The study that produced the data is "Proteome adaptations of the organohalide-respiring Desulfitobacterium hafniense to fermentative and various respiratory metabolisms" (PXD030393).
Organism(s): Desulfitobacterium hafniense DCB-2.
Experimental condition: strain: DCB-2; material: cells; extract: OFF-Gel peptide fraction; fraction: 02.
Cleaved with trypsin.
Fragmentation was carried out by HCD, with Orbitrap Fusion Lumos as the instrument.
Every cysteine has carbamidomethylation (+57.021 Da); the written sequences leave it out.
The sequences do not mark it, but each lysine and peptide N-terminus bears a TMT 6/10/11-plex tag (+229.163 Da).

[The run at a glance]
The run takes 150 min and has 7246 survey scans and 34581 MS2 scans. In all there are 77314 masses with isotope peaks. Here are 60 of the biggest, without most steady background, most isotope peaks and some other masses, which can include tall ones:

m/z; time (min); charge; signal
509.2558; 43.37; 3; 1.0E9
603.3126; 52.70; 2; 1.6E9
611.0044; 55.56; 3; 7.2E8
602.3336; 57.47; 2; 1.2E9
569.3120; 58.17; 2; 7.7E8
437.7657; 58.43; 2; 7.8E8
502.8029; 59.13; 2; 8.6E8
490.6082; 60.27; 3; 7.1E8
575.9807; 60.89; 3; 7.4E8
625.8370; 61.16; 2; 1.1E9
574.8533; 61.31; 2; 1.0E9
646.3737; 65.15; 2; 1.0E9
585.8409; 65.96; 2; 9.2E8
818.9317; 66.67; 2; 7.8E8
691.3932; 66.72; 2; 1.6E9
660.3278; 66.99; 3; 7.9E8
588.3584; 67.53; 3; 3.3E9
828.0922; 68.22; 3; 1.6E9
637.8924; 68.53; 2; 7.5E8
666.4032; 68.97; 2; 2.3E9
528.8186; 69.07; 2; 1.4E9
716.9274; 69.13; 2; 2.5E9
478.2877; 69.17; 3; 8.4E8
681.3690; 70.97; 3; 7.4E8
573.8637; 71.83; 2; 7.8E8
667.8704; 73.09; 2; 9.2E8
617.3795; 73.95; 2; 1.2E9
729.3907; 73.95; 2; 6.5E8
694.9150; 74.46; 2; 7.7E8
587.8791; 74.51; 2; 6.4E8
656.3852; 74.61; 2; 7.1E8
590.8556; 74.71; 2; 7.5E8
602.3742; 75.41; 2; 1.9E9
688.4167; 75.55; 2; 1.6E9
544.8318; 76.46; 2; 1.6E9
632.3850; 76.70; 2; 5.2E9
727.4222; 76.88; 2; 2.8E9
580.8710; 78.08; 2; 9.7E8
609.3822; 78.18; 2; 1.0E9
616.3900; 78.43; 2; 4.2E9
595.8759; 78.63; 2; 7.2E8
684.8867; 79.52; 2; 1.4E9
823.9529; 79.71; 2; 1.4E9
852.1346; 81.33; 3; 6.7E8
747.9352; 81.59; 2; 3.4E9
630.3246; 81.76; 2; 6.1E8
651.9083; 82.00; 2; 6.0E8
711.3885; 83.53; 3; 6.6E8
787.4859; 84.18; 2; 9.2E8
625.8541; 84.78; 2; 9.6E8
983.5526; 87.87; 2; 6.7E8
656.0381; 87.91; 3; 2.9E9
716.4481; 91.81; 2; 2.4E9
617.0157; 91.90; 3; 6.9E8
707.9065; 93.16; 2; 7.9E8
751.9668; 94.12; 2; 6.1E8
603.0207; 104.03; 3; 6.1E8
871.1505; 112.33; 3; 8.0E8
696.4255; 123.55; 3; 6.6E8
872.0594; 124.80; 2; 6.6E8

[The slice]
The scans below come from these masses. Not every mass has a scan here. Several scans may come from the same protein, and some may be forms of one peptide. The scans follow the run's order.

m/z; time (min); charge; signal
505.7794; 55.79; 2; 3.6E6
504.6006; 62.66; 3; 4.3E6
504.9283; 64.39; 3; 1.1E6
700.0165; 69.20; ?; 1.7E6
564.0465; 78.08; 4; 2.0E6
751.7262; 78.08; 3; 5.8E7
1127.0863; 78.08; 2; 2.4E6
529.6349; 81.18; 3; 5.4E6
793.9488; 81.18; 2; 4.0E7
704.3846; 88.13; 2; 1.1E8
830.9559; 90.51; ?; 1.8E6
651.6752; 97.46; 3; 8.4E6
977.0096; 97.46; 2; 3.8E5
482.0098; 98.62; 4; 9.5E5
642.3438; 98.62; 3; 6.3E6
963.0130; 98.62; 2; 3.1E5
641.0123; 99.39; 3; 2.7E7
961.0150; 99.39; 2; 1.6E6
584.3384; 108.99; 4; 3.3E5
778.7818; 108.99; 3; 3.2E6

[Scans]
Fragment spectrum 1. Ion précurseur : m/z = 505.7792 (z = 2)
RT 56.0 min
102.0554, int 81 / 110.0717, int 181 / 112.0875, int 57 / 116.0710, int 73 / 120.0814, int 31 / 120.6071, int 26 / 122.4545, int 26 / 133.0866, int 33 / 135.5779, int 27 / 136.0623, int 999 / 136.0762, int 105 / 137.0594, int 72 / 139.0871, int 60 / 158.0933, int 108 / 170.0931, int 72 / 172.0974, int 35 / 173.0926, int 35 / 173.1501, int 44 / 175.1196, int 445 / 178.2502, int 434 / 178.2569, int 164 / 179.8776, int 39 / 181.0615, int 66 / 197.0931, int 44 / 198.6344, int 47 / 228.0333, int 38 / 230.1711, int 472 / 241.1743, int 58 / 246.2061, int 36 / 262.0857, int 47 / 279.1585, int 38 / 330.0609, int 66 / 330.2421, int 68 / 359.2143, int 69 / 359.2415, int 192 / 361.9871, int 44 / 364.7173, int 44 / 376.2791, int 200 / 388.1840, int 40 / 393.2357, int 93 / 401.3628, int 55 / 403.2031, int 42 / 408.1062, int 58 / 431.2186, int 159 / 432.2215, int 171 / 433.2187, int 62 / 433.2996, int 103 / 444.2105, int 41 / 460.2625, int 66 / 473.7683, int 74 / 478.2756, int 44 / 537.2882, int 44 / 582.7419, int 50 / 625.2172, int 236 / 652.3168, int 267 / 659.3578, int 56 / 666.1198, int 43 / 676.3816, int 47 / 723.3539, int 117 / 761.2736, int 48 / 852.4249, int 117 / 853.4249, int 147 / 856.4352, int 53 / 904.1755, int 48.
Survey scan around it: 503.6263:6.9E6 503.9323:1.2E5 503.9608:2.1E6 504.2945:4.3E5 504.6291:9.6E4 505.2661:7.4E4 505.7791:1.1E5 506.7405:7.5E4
Top hit: YGSDAIR, strong, 90%
From: Methionine--tRNA ligase (metG, B8FY31)
Fragment ions: 112.0875 (imm. R-NH3), 136.0762 (imm. Y), 158.0933 (y1-NH3), 175.1196 (y1), 230.1711 (whole tag), 359.2415 (y3), 393.2357 (b1), 537.2882 (b3), 652.3168 (b4), 723.3539 (b5)

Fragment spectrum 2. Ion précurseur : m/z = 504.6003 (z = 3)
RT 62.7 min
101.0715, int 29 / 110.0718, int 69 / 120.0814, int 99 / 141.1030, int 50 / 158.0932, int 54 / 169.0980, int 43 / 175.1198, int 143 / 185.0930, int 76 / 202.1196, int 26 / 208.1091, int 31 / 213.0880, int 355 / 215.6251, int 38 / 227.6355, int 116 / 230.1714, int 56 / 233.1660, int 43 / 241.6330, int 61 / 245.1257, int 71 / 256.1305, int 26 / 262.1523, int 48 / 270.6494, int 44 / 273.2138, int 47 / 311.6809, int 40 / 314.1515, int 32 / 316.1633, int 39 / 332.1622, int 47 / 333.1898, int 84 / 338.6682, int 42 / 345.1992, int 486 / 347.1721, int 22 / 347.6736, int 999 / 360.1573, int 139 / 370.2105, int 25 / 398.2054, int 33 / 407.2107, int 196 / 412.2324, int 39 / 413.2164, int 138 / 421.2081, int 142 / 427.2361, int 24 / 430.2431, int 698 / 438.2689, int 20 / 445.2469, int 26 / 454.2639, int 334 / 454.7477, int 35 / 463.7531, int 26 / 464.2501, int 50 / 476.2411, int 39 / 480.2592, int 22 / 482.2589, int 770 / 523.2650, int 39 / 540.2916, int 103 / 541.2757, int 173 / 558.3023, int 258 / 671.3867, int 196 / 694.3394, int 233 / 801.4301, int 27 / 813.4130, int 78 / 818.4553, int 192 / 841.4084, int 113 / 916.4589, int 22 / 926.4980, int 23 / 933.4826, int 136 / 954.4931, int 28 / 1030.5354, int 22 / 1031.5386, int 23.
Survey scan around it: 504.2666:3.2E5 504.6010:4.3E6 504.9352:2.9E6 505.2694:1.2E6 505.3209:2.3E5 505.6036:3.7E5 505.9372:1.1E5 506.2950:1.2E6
Top hit: DHPDFIQPASR, very strong, 99%
From: Methionine--tRNA ligase (metG, B8FY31)
Fragment ions: 101.0715 (imm. Q), 110.0718 (imm. H), 120.0814 (imm. F), 141.1030 (int. PA-CO), 158.0932 (y1-NH3), 169.0980 (int. PA), 175.1198 (y1), 185.0930 (int. PD-CO), 213.0880 (int. PD), 215.6251 (y4++), 230.1714 (whole tag), 241.6330 (b2++), 245.1257 (y2-NH3), 256.1305 (int. PAS), 262.1523 (y2), 270.6494 (y5-H2O++), 316.1633 (y3-NH3), 333.1898 (y3), 338.6682 (b4-H2O++), 345.1992 (b1), 347.6736 (b4++), 360.1573 (int. PDF), 412.2324 (y4-H2O), 413.2164 (y4-NH3), 421.2081 (b5++), 430.2431 (y4), 454.2639 (a2), 464.2501 (b2-H2O), 482.2589 (b2), 540.2916 (y5-H2O), 541.2757 (y5-NH3), 558.3023 (y5), 671.3867 (y6), 694.3394 (b4), 801.4301 (y7-NH3), 813.4130 (a5), 818.4553 (y7), 841.4084 (b5), 916.4589 (y8-NH3), 926.4980 (a6), 933.4826 (y8), 954.4931 (b6), 1030.5354 (y9), 1031.5386 (y9 isotope)

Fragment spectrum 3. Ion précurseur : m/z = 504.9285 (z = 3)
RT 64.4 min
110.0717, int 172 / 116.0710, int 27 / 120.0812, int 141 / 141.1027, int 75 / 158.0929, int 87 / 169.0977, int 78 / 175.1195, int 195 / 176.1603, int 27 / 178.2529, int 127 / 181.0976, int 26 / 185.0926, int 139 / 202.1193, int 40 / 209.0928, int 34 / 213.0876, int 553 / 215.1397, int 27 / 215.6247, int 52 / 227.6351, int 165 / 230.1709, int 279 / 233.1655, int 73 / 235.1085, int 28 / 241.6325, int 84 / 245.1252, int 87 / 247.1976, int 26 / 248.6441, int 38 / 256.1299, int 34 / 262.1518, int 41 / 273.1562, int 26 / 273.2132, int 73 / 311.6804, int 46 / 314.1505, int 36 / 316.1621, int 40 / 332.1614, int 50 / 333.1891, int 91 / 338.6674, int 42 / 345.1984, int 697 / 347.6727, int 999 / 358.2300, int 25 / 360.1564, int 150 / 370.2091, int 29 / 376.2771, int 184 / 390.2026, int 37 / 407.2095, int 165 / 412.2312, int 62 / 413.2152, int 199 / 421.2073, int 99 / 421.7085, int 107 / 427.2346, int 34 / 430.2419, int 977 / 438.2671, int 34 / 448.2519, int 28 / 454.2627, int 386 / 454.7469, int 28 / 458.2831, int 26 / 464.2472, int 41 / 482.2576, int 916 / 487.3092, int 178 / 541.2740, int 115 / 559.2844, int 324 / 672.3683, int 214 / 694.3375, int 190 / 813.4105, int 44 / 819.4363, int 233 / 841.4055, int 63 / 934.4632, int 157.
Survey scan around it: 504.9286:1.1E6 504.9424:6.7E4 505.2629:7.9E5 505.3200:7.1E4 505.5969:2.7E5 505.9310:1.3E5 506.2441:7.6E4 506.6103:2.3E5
Relative to scan 2, this peptide measures about 0.98 Da heavier. Recurring here: that scan's b4++, b5, b5++, y1, y2, y3, y4 and y4++. Shifted by that mass: that scan's y5 to 559.2844, y6 to 672.3683, y7 to 819.4363, y8 to 934.4632.
Top hit: DHPDFIQ[Deamidated]PASR, very strong, 99%
From: Methionine--tRNA ligase (metG, B8FY31)
Fragment ions: 110.0717 (imm. H), 120.0812 (imm. F), 141.1027 (int. PA-CO), 158.0929 (y1-NH3), 169.0977 (int. PA), 175.1195 (y1), 185.0926 (int. PD-CO), 213.0876 (int. PD), 215.6247 (y4++), 230.1709 (whole tag), 241.6325 (b2++), 245.1252 (y2-NH3), 256.1299 (int. PAS), 262.1518 (y2), 316.1621 (y3-NH3), 333.1891 (y3), 338.6674 (b4-H2O++), 345.1984 (b1), 347.6727 (b4++), 360.1564 (int. PDF), 390.2026 (int. FIQ[Deamidated]), 412.2312 (y4-H2O), 413.2152 (y4-NH3), 421.2073 (b5++), 421.7085 (b5++ isotope), 430.2419 (y4), 454.2627 (a2), 464.2472 (b2-H2O), 482.2576 (b2), 541.2740 (y5-H2O), 559.2844 (y5), 672.3683 (y6), 694.3375 (b4), 813.4105 (a5), 819.4363 (y7), 841.4055 (b5), 934.4632 (y8)

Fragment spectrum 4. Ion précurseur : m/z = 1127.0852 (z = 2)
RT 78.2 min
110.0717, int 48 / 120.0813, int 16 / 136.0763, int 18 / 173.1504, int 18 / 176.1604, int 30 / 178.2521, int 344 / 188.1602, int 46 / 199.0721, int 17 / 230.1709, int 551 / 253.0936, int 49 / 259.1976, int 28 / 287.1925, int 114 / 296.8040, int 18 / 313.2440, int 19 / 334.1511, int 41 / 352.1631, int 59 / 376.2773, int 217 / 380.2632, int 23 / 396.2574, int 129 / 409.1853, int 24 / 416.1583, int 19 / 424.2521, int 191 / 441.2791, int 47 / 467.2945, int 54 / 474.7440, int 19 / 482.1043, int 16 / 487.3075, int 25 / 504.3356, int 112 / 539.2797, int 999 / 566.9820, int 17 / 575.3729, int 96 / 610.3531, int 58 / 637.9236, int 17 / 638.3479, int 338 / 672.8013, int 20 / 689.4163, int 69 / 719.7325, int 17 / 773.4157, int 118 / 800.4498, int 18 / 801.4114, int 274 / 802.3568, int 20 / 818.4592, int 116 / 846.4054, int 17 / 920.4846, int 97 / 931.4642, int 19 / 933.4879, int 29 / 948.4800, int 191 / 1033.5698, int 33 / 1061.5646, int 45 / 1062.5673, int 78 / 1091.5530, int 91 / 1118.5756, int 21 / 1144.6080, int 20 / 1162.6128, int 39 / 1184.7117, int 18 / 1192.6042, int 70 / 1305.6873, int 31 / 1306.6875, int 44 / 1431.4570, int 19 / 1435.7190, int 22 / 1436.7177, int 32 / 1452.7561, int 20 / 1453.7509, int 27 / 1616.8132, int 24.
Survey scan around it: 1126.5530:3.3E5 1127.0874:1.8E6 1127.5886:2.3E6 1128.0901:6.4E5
Top hit: GHDVYFLTGTDENAQK, very strong, 99%
From: Methionine--tRNA ligase (metG, B8FY31)
Fragment ions: 110.0717 (imm. H), 120.0813 (imm. F), 136.0763 (imm. Y), 230.1709 (whole tag), 253.0936 (int. HD), 259.1976 (a1), 287.1925 (b1), 352.1631 (int. HDV), 376.2773 (y1), 396.2574 (a2), 424.2521 (b2), 487.3075 (y2-NH3), 504.3356 (y2), 539.2797 (b3), 575.3729 (y3), 610.3531 (a4), 638.3479 (b4), 689.4163 (y4), 773.4157 (a5), 800.4498 (y5-H2O), 801.4114 (b5), 818.4592 (y5), 920.4846 (a6), 933.4879 (y6), 948.4800 (b6), 1033.5698 (a7), 1061.5646 (b7), 1091.5530 (y8), 1118.5756 (prec-NH3++), 1144.6080 (b8-H2O), 1162.6128 (b8), 1192.6042 (y9), 1305.6873 (y10), 1306.6875 (y10 isotope), 1435.7190 (b11), 1436.7177 (b11 isotope), 1452.7561 (y11), 1453.7509 (y11 isotope)

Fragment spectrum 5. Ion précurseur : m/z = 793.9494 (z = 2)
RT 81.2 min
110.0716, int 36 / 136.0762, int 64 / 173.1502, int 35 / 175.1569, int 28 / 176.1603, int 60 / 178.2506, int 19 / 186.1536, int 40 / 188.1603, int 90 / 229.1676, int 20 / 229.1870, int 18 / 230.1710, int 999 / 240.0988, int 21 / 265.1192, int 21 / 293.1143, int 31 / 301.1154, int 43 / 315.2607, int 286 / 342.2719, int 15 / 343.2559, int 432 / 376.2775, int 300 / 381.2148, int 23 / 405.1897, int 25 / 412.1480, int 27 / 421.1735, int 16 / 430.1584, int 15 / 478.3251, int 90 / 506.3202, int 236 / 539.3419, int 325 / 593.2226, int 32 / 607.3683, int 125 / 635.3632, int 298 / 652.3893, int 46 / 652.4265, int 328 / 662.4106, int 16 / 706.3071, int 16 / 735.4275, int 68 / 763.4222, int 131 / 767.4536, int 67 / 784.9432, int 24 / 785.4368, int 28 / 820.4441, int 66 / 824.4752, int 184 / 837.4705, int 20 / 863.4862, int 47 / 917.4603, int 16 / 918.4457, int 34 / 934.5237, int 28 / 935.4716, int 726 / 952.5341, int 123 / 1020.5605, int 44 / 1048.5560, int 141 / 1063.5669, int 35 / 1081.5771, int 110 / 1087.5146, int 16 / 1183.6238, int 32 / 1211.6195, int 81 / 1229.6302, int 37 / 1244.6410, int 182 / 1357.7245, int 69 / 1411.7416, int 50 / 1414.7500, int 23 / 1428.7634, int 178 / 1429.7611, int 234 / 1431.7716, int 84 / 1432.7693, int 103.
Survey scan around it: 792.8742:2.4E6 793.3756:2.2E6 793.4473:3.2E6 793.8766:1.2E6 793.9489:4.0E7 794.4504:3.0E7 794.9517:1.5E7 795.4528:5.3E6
Top hit: LYEQGDIYK, very strong, 99%
From: Methionine--tRNA ligase (metG, B8FY31)
Fragment ions: 136.0762 (imm. Y), 230.1710 (whole tag), 265.1192 (int. YE-CO), 293.1143 (int. YE), 301.1154 (int. QGD), 315.2607 (a1), 343.2559 (b1), 376.2775 (y1), 421.1735 (int. YEQ), 430.1584 (int. EQGD), 478.3251 (a2), 506.3202 (b2), 539.3419 (y2), 607.3683 (a3), 635.3632 (b3), 652.4265 (y3), 735.4275 (a4), 763.4222 (b4), 767.4536 (y4), 784.9432 (prec-H2O++), 785.4368 (prec-NH3++), 820.4441 (b5), 824.4752 (y5), 917.4603 (b6-H2O), 918.4457 (b6-NH3), 934.5237 (y6-H2O), 935.4716 (b6), 952.5341 (y6), 1020.5605 (a7), 1048.5560 (b7), 1063.5669 (y7-H2O), 1081.5771 (y7), 1183.6238 (a8), 1211.6195 (b8), 1244.6410 (y8)

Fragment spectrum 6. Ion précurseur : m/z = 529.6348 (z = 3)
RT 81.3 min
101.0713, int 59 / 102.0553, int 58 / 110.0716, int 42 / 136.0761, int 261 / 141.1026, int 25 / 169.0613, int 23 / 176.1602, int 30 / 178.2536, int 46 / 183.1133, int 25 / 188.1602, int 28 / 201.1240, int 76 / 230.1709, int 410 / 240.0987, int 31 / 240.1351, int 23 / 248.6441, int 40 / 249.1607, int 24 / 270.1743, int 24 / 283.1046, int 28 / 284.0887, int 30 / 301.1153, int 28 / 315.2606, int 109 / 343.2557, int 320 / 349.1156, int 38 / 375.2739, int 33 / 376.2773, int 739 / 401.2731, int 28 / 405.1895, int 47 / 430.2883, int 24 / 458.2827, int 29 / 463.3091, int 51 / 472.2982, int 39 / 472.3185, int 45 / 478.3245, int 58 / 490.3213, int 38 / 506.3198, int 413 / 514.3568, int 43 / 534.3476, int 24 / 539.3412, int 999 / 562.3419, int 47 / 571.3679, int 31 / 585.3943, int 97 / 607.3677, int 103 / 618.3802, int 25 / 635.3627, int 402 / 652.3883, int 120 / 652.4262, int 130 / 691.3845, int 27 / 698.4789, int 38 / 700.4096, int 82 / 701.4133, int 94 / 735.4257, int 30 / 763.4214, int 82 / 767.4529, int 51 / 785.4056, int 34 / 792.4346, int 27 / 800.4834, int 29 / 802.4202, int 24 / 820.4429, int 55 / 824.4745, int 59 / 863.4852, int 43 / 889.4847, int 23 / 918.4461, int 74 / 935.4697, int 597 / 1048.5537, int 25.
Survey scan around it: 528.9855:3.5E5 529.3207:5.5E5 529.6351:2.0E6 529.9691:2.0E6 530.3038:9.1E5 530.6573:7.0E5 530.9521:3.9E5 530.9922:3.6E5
Same neutral mass as scan 5, in a different charge state and at about the same time. The peaks in common include scan 5's b5, b6, b7, y1, y2, y3, y4 and y5.
Top hit: LYEQGDIYK, very strong, 99%
From: Methionine--tRNA ligase (metG, B8FY31)
Fragment ions: 101.0713 (imm. Q), 102.0553 (imm. E), 136.0761 (imm. Y), 230.1709 (whole tag), 270.1743 (y2++), 301.1153 (int. QGD), 315.2606 (a1), 343.2557 (b1), 376.2773 (y1), 478.3245 (a2), 506.3198 (b2), 539.3412 (y2), 607.3677 (a3), 635.3627 (b3), 652.4262 (y3), 735.4257 (a4), 763.4214 (b4), 767.4529 (y4), 820.4429 (b5), 824.4745 (y5), 918.4461 (b6-NH3), 935.4697 (b6), 1048.5537 (b7)

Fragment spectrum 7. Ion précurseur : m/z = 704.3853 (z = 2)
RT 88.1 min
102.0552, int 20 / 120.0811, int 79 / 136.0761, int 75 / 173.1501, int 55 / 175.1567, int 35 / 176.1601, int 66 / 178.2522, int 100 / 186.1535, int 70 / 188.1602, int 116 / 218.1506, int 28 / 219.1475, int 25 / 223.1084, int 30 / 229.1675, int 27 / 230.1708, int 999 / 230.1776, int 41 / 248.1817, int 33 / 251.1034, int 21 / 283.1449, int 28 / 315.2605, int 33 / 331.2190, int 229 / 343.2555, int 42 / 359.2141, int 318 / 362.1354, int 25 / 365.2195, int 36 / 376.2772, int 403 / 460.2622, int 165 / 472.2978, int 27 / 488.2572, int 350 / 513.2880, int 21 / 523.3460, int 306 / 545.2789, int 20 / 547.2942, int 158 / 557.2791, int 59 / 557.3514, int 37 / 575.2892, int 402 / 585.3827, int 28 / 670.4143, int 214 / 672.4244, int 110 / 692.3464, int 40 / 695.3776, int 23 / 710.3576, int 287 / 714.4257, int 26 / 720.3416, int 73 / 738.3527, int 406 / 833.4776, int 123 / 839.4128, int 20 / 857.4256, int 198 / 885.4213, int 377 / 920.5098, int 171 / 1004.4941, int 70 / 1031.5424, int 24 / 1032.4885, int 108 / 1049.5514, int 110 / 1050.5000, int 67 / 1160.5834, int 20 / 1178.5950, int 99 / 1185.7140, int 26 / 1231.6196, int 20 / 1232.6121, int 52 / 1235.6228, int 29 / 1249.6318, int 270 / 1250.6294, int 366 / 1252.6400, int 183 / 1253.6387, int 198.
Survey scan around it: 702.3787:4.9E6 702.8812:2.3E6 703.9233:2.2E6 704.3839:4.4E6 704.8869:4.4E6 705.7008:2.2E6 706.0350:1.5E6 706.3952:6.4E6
Top hit: EESYFFK, very strong, 99%
From: Methionine--tRNA ligase (metG, B8FY31)
Fragment ions: 102.0552 (imm. E), 120.0811 (imm. F), 136.0761 (imm. Y), 223.1084 (int. SY-CO), 230.1708 (whole tag), 251.1034 (int. SY), 331.2190 (a1), 359.2141 (b1), 376.2772 (y1), 460.2622 (a2), 488.2572 (b2), 523.3460 (y2), 547.2942 (a3), 557.2791 (b3-H2O), 575.2892 (b3), 670.4143 (y3), 695.3776 (prec-H2O++), 710.3576 (a4), 720.3416 (b4-H2O), 738.3527 (b4), 833.4776 (y4), 857.4256 (a5), 885.4213 (b5), 920.5098 (y5), 1004.4941 (a6), 1031.5424 (y6-H2O), 1032.4885 (b6), 1049.5514 (y6)

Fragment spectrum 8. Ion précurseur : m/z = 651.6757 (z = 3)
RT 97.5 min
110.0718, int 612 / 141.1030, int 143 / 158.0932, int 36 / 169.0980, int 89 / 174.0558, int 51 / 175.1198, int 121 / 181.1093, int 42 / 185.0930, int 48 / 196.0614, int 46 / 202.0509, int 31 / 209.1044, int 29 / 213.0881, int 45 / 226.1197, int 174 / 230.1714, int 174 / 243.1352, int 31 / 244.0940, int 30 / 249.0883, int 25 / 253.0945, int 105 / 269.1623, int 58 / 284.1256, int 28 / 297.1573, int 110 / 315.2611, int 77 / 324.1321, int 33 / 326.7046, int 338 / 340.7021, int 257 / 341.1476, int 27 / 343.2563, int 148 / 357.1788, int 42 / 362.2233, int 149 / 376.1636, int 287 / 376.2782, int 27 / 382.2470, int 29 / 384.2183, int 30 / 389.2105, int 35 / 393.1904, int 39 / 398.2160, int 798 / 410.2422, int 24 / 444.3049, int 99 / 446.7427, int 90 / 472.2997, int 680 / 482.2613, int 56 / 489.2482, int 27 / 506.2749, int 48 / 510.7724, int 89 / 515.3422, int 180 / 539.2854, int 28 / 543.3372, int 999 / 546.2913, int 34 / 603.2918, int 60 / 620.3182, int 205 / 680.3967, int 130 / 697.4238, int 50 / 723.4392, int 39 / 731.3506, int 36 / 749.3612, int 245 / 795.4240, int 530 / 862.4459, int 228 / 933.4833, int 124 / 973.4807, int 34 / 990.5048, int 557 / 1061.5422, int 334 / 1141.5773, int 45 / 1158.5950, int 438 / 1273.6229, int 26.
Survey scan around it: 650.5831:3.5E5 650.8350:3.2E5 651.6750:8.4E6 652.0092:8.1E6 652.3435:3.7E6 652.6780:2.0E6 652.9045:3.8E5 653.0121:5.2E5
Top hit: LEAHDPAGALENLW[Dioxidation]R, strong, 90%
From: Methionine--tRNA ligase (metG, B8FY31)
Fragment ions: 110.0718 (imm. H), 141.1030 (int. PA-CO), 158.0932 (y1-NH3), 169.0980 (int. PA), 175.1198 (y1), 181.1093 (int. AH-CO), 185.0930 (int. DP-CO), 209.1044 (int. AH), 213.0881 (int. DP), 226.1197 (int. PAG), 230.1714 (whole tag), 243.1352 (int. LE), 244.0940 (int. EN), 253.0945 (int. HD), 284.1256 (int. DPA), 297.1573 (int. PAGA), 315.2611 (a1), 324.1321 (int. AHD), 340.7021 (b4++), 341.1476 (int. DPAG), 343.2563 (b1), 357.1788 (int. LEN), 376.1636 (y2-NH3), 389.2105 (b5-H2O++), 393.1904 (y2), 398.2160 (b5++), 410.2422 (int. PAGAL), 444.3049 (a2), 446.7427 (b6++), 472.2997 (b2), 482.2613 (b7++), 489.2482 (y3-NH3), 506.2749 (y3), 510.7724 (b8++), 515.3422 (a3), 539.2854 (int. PAGALE), 543.3372 (b3), 546.2913 (b9++), 603.2918 (y4-NH3), 620.3182 (y4), 680.3967 (b4), 731.3506 (y5-H2O), 749.3612 (y5), 795.4240 (b5), 862.4459 (y6), 933.4833 (y7), 973.4807 (y8-NH3), 990.5048 (y8), 1061.5422 (y9), 1141.5773 (y10-NH3), 1158.5950 (y10), 1273.6229 (y11)

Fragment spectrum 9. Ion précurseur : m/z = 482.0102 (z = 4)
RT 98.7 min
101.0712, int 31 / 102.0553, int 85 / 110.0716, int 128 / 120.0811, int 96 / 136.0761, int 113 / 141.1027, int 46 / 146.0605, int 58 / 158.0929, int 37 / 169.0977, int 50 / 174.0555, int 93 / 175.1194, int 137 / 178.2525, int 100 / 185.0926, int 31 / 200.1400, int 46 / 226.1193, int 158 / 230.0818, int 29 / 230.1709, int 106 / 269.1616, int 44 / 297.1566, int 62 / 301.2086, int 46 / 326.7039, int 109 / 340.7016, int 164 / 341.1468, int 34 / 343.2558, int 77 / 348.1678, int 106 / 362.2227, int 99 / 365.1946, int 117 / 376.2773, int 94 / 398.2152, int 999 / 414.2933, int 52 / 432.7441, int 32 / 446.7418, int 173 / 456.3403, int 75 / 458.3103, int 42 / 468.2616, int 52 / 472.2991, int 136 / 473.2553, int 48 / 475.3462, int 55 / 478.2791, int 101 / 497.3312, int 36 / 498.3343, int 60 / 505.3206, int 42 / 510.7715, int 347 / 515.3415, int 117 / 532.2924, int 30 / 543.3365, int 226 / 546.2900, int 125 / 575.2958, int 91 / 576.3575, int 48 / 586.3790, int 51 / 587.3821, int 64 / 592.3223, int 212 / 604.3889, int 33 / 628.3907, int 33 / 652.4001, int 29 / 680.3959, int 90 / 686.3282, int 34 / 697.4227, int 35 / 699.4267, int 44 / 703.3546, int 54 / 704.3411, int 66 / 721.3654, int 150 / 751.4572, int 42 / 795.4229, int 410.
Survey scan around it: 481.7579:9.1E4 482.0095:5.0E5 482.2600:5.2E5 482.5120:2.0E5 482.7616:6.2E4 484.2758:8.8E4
Against scan 8, this peptide measures about 27.99 Da lighter. Recurring here: scan 8's b4, b4++, b5, b5++, b6++, b8++, b9++ and y1. Moved by the same mass: that scan's y2 to 365.1946, y3 to 478.2791, y4 to 592.3223, y5 to 721.3654.
Top hit: LEAHDPAGALENLW[Trp->Kynurenin]R, strong, 90%
From: Methionine--tRNA ligase (metG, B8FY31)
Fragment ions: 102.0553 (imm. E), 110.0716 (imm. H), 141.1027 (int. PA-CO), 158.0929 (y1-NH3), 169.0977 (int. PA), 175.1194 (y1), 226.1193 (int. PAG), 230.1709 (whole tag), 297.1566 (int. PAGA), 340.7016 (b4++), 341.1468 (int. DPAG), 343.2558 (b1), 348.1678 (y2-NH3), 365.1946 (y2), 398.2152 (b5++), 446.7418 (b6++), 472.2991 (b2), 473.2553 (b7-H2O++), 478.2791 (y3), 510.7715 (b8++), 515.3415 (a3), 543.3365 (b3), 546.2900 (b9++), 575.2958 (y4-NH3), 592.3223 (y4), 652.4001 (a4), 680.3959 (b4), 703.3546 (y5-H2O), 704.3411 (y5-NH3), 721.3654 (y5), 795.4229 (b5)

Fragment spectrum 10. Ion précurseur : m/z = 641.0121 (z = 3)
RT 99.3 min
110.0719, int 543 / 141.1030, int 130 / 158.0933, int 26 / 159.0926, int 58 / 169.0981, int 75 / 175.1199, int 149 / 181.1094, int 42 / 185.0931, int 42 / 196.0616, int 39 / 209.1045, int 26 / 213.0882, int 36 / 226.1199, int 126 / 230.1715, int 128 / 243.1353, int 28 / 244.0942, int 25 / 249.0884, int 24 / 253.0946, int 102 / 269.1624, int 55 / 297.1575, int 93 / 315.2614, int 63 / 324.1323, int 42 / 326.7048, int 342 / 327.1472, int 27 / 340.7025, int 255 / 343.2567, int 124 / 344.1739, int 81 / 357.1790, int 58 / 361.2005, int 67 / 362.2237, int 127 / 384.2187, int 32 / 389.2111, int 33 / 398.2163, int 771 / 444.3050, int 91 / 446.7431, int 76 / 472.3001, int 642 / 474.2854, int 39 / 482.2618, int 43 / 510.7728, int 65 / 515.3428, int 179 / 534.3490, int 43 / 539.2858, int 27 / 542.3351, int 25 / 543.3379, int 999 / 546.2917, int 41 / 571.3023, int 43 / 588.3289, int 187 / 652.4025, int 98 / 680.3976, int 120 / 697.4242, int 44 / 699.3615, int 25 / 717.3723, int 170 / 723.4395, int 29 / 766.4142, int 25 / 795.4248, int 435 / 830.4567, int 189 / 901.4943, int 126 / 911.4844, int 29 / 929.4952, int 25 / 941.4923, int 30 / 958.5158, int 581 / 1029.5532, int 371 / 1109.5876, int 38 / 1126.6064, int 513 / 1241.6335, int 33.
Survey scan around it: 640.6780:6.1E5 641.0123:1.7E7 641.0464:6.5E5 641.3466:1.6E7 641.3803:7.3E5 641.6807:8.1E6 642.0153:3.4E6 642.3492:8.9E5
Relative to scan 9, the neutral mass is about 4.00 Da lighter. Shared peaks include scan 9's b4, b4++, b5, b5++, b6++, b8++, b9++ and y1. Moved by the same mass: that scan's y2 to 361.2005, y3 to 474.2854, y4 to 588.3289, y5 to 717.3723.
Top hit: LEAHDPAGALENLWR, very strong, 99%
From: Methionine--tRNA ligase (metG, B8FY31)
Fragment ions: 110.0719 (imm. H), 141.1030 (int. PA-CO), 158.0933 (y1-NH3), 159.0926 (imm. W), 169.0981 (int. PA), 175.1199 (y1), 181.1094 (int. AH-CO), 185.0931 (int. DP-CO), 209.1045 (int. AH), 213.0882 (int. DP), 226.1199 (int. PAG), 230.1715 (whole tag), 243.1353 (int. LE), 244.0942 (int. EN), 253.0946 (int. HD), 297.1575 (int. PAGA), 315.2614 (a1), 324.1323 (int. AHD), 340.7025 (b4++), 343.2567 (b1), 344.1739 (y2-NH3), 357.1790 (int. LEN), 361.2005 (y2), 389.2111 (b5-H2O++), 398.2163 (b5++), 444.3050 (a2), 446.7431 (b6++), 472.3001 (b2), 474.2854 (y3), 482.2618 (b7++), 510.7728 (b8++), 515.3428 (a3), 539.2858 (int. PAGALE), 543.3379 (b3), 546.2917 (b9++), 571.3023 (y4-NH3), 588.3289 (y4), 652.4025 (a4), 680.3976 (b4), 699.3615 (y5-H2O), 717.3723 (y5), 795.4248 (b5), 830.4567 (y6), 901.4943 (y7), 941.4923 (y8-NH3), 958.5158 (y8), 1029.5532 (y9), 1109.5876 (y10-NH3), 1126.6064 (y10), 1241.6335 (y11)

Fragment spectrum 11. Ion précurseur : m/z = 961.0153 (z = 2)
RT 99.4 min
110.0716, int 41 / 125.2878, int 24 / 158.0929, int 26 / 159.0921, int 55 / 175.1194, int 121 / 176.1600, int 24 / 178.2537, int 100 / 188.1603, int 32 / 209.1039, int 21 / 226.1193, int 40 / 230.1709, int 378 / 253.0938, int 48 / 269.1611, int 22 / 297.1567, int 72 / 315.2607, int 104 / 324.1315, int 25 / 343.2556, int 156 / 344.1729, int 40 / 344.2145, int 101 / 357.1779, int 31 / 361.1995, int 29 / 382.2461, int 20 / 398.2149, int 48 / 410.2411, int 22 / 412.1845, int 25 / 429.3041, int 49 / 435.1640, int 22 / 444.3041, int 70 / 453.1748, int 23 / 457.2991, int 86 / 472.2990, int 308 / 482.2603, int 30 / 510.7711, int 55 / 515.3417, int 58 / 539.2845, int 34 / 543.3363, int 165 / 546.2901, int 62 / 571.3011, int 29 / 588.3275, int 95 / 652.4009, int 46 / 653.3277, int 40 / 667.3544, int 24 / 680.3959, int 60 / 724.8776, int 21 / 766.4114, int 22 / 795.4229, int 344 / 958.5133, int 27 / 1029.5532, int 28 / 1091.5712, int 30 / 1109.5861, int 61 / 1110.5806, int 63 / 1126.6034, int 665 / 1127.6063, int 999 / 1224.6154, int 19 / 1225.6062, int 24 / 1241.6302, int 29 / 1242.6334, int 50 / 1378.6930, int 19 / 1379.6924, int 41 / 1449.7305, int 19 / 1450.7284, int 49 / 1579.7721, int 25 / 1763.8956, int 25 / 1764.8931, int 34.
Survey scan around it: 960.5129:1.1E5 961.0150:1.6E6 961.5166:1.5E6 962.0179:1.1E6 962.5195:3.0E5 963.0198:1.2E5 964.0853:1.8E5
The same neutral mass as scan 10, in a different charge state and at about the same time. Recurring here: that scan's b9++, y1, y2, y4, y8, y9, y10 and y11.
Top hit: LEAHDPAGALENLWR, very strong, 99%
From: Methionine--tRNA ligase (metG, B8FY31)
Fragment ions: 110.0716 (imm. H), 158.0929 (y1-NH3), 159.0921 (imm. W), 175.1194 (y1), 209.1039 (int. AH), 226.1193 (int. PAG), 230.1709 (whole tag), 253.0938 (int. HD), 297.1567 (int. PAGA), 315.2607 (a1), 324.1315 (int. AHD), 343.2556 (b1), 344.1729 (y2-NH3), 357.1779 (int. LEN), 361.1995 (y2), 410.2411 (int. PAGAL), 444.3041 (a2), 453.1748 (int. EAHD), 472.2990 (b2), 482.2603 (b7++), 510.7711 (b8++), 515.3417 (a3), 539.2845 (int. PAGALE), 543.3363 (b3), 546.2901 (b9++), 571.3011 (y4-NH3), 588.3275 (y4), 652.4009 (a4), 667.3544 (b11++), 680.3959 (b4), 795.4229 (b5), 958.5133 (y8), 1029.5532 (y9), 1091.5712 (b9), 1109.5861 (y10-NH3), 1110.5806 (y10-NH3 isotope), 1126.6034 (y10), 1224.6154 (y11-NH3), 1241.6302 (y11), 1378.6930 (y12), 1449.7305 (y13)

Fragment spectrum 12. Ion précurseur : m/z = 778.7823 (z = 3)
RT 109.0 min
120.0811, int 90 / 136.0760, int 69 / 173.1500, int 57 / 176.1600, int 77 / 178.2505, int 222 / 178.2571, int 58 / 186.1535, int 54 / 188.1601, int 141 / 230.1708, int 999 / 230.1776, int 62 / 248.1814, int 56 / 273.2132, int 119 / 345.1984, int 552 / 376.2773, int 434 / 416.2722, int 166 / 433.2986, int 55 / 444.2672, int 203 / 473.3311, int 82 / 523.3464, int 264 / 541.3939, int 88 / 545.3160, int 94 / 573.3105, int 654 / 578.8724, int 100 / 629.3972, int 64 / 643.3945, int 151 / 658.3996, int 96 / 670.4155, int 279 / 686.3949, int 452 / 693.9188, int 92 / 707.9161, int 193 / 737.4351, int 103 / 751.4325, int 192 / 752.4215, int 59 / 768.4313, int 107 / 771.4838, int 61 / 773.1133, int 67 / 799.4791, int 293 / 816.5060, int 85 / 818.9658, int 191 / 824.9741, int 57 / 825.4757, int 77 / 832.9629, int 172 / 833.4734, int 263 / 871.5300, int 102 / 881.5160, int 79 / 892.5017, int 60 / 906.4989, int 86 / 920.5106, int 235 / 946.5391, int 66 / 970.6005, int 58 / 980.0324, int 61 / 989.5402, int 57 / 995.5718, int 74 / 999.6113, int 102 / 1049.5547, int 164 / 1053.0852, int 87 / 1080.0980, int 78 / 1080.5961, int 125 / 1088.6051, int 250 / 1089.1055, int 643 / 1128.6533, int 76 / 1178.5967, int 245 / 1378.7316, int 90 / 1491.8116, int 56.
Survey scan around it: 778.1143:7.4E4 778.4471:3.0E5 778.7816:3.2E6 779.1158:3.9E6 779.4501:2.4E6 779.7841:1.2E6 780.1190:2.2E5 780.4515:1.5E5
Compared with scan 7, this peptide measures about 926.57 Da heavier. Recurring here: that scan's y1, y2, y3, y4, y5 and y6.
Top hit: DVELLKEESYFFK, very strong, 99%
From: Methionine--tRNA ligase (metG, B8FY31)
Fragment ions: 120.0811 (imm. F), 136.0760 (imm. Y), 230.1708 (whole tag), 345.1984 (b1), 376.2773 (y1), 416.2722 (a2), 444.2672 (b2), 523.3464 (y2), 545.3160 (a3), 573.3105 (b3), 578.8724 (b6++), 643.3945 (b7++), 658.3996 (a4), 670.4155 (y3), 686.3949 (b4), 707.9161 (b8++), 751.4325 (b9++), 768.4313 (y8++), 771.4838 (a5), 799.4791 (b5), 824.9741 (y9++), 825.4757 (y9++ isotope), 832.9629 (b10++), 833.4734 (y4), 881.5160 (y10++), 906.4989 (b11++), 920.5106 (y5), 980.0324 (b12++), 995.5718 (y12++), 1049.5547 (y6), 1178.5967 (y7)

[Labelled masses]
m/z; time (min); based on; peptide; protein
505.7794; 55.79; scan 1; YGSDAIR; metG
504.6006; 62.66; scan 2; DHPDFIQPASR; metG
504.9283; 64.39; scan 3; DHPDFIQ[Deamidated]PASR; metG
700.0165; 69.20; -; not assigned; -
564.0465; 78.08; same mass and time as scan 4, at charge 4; GHDVYFLTGTDENAQK; metG
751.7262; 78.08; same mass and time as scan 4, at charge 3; GHDVYFLTGTDENAQK; metG
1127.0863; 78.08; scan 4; GHDVYFLTGTDENAQK; metG
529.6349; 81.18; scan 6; LYEQGDIYK; metG
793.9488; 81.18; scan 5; LYEQGDIYK; metG
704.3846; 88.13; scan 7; EESYFFK; metG
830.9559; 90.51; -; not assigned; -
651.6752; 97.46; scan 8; LEAHDPAGALENLW[Dioxidation]R; metG
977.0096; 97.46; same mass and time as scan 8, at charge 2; LEAHDPAGALENLW[Dioxidation]R; metG
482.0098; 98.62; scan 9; LEAHDPAGALENLW[Trp->Kynurenin]R; metG
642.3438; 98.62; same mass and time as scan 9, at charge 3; LEAHDPAGALENLW[Trp->Kynurenin]R; metG
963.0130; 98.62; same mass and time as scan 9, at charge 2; LEAHDPAGALENLW[Trp->Kynurenin]R; metG
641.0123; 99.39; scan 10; LEAHDPAGALENLWR; metG
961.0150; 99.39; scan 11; LEAHDPAGALENLWR; metG
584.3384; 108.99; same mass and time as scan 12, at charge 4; DVELLKEESYFFK; metG
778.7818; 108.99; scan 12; DVELLKEESYFFK; metG

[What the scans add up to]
- Scans 1, 2, 3, 4, 5, 6, 7, 8, 9, 10, 11 and 12: 7 peptides of Methionine--tRNA ligase (metG, B8FY31). These scans cover residues 38-53, 109-117, 150-162, 176-186, 313-319 and 398-412 of its 647 residues.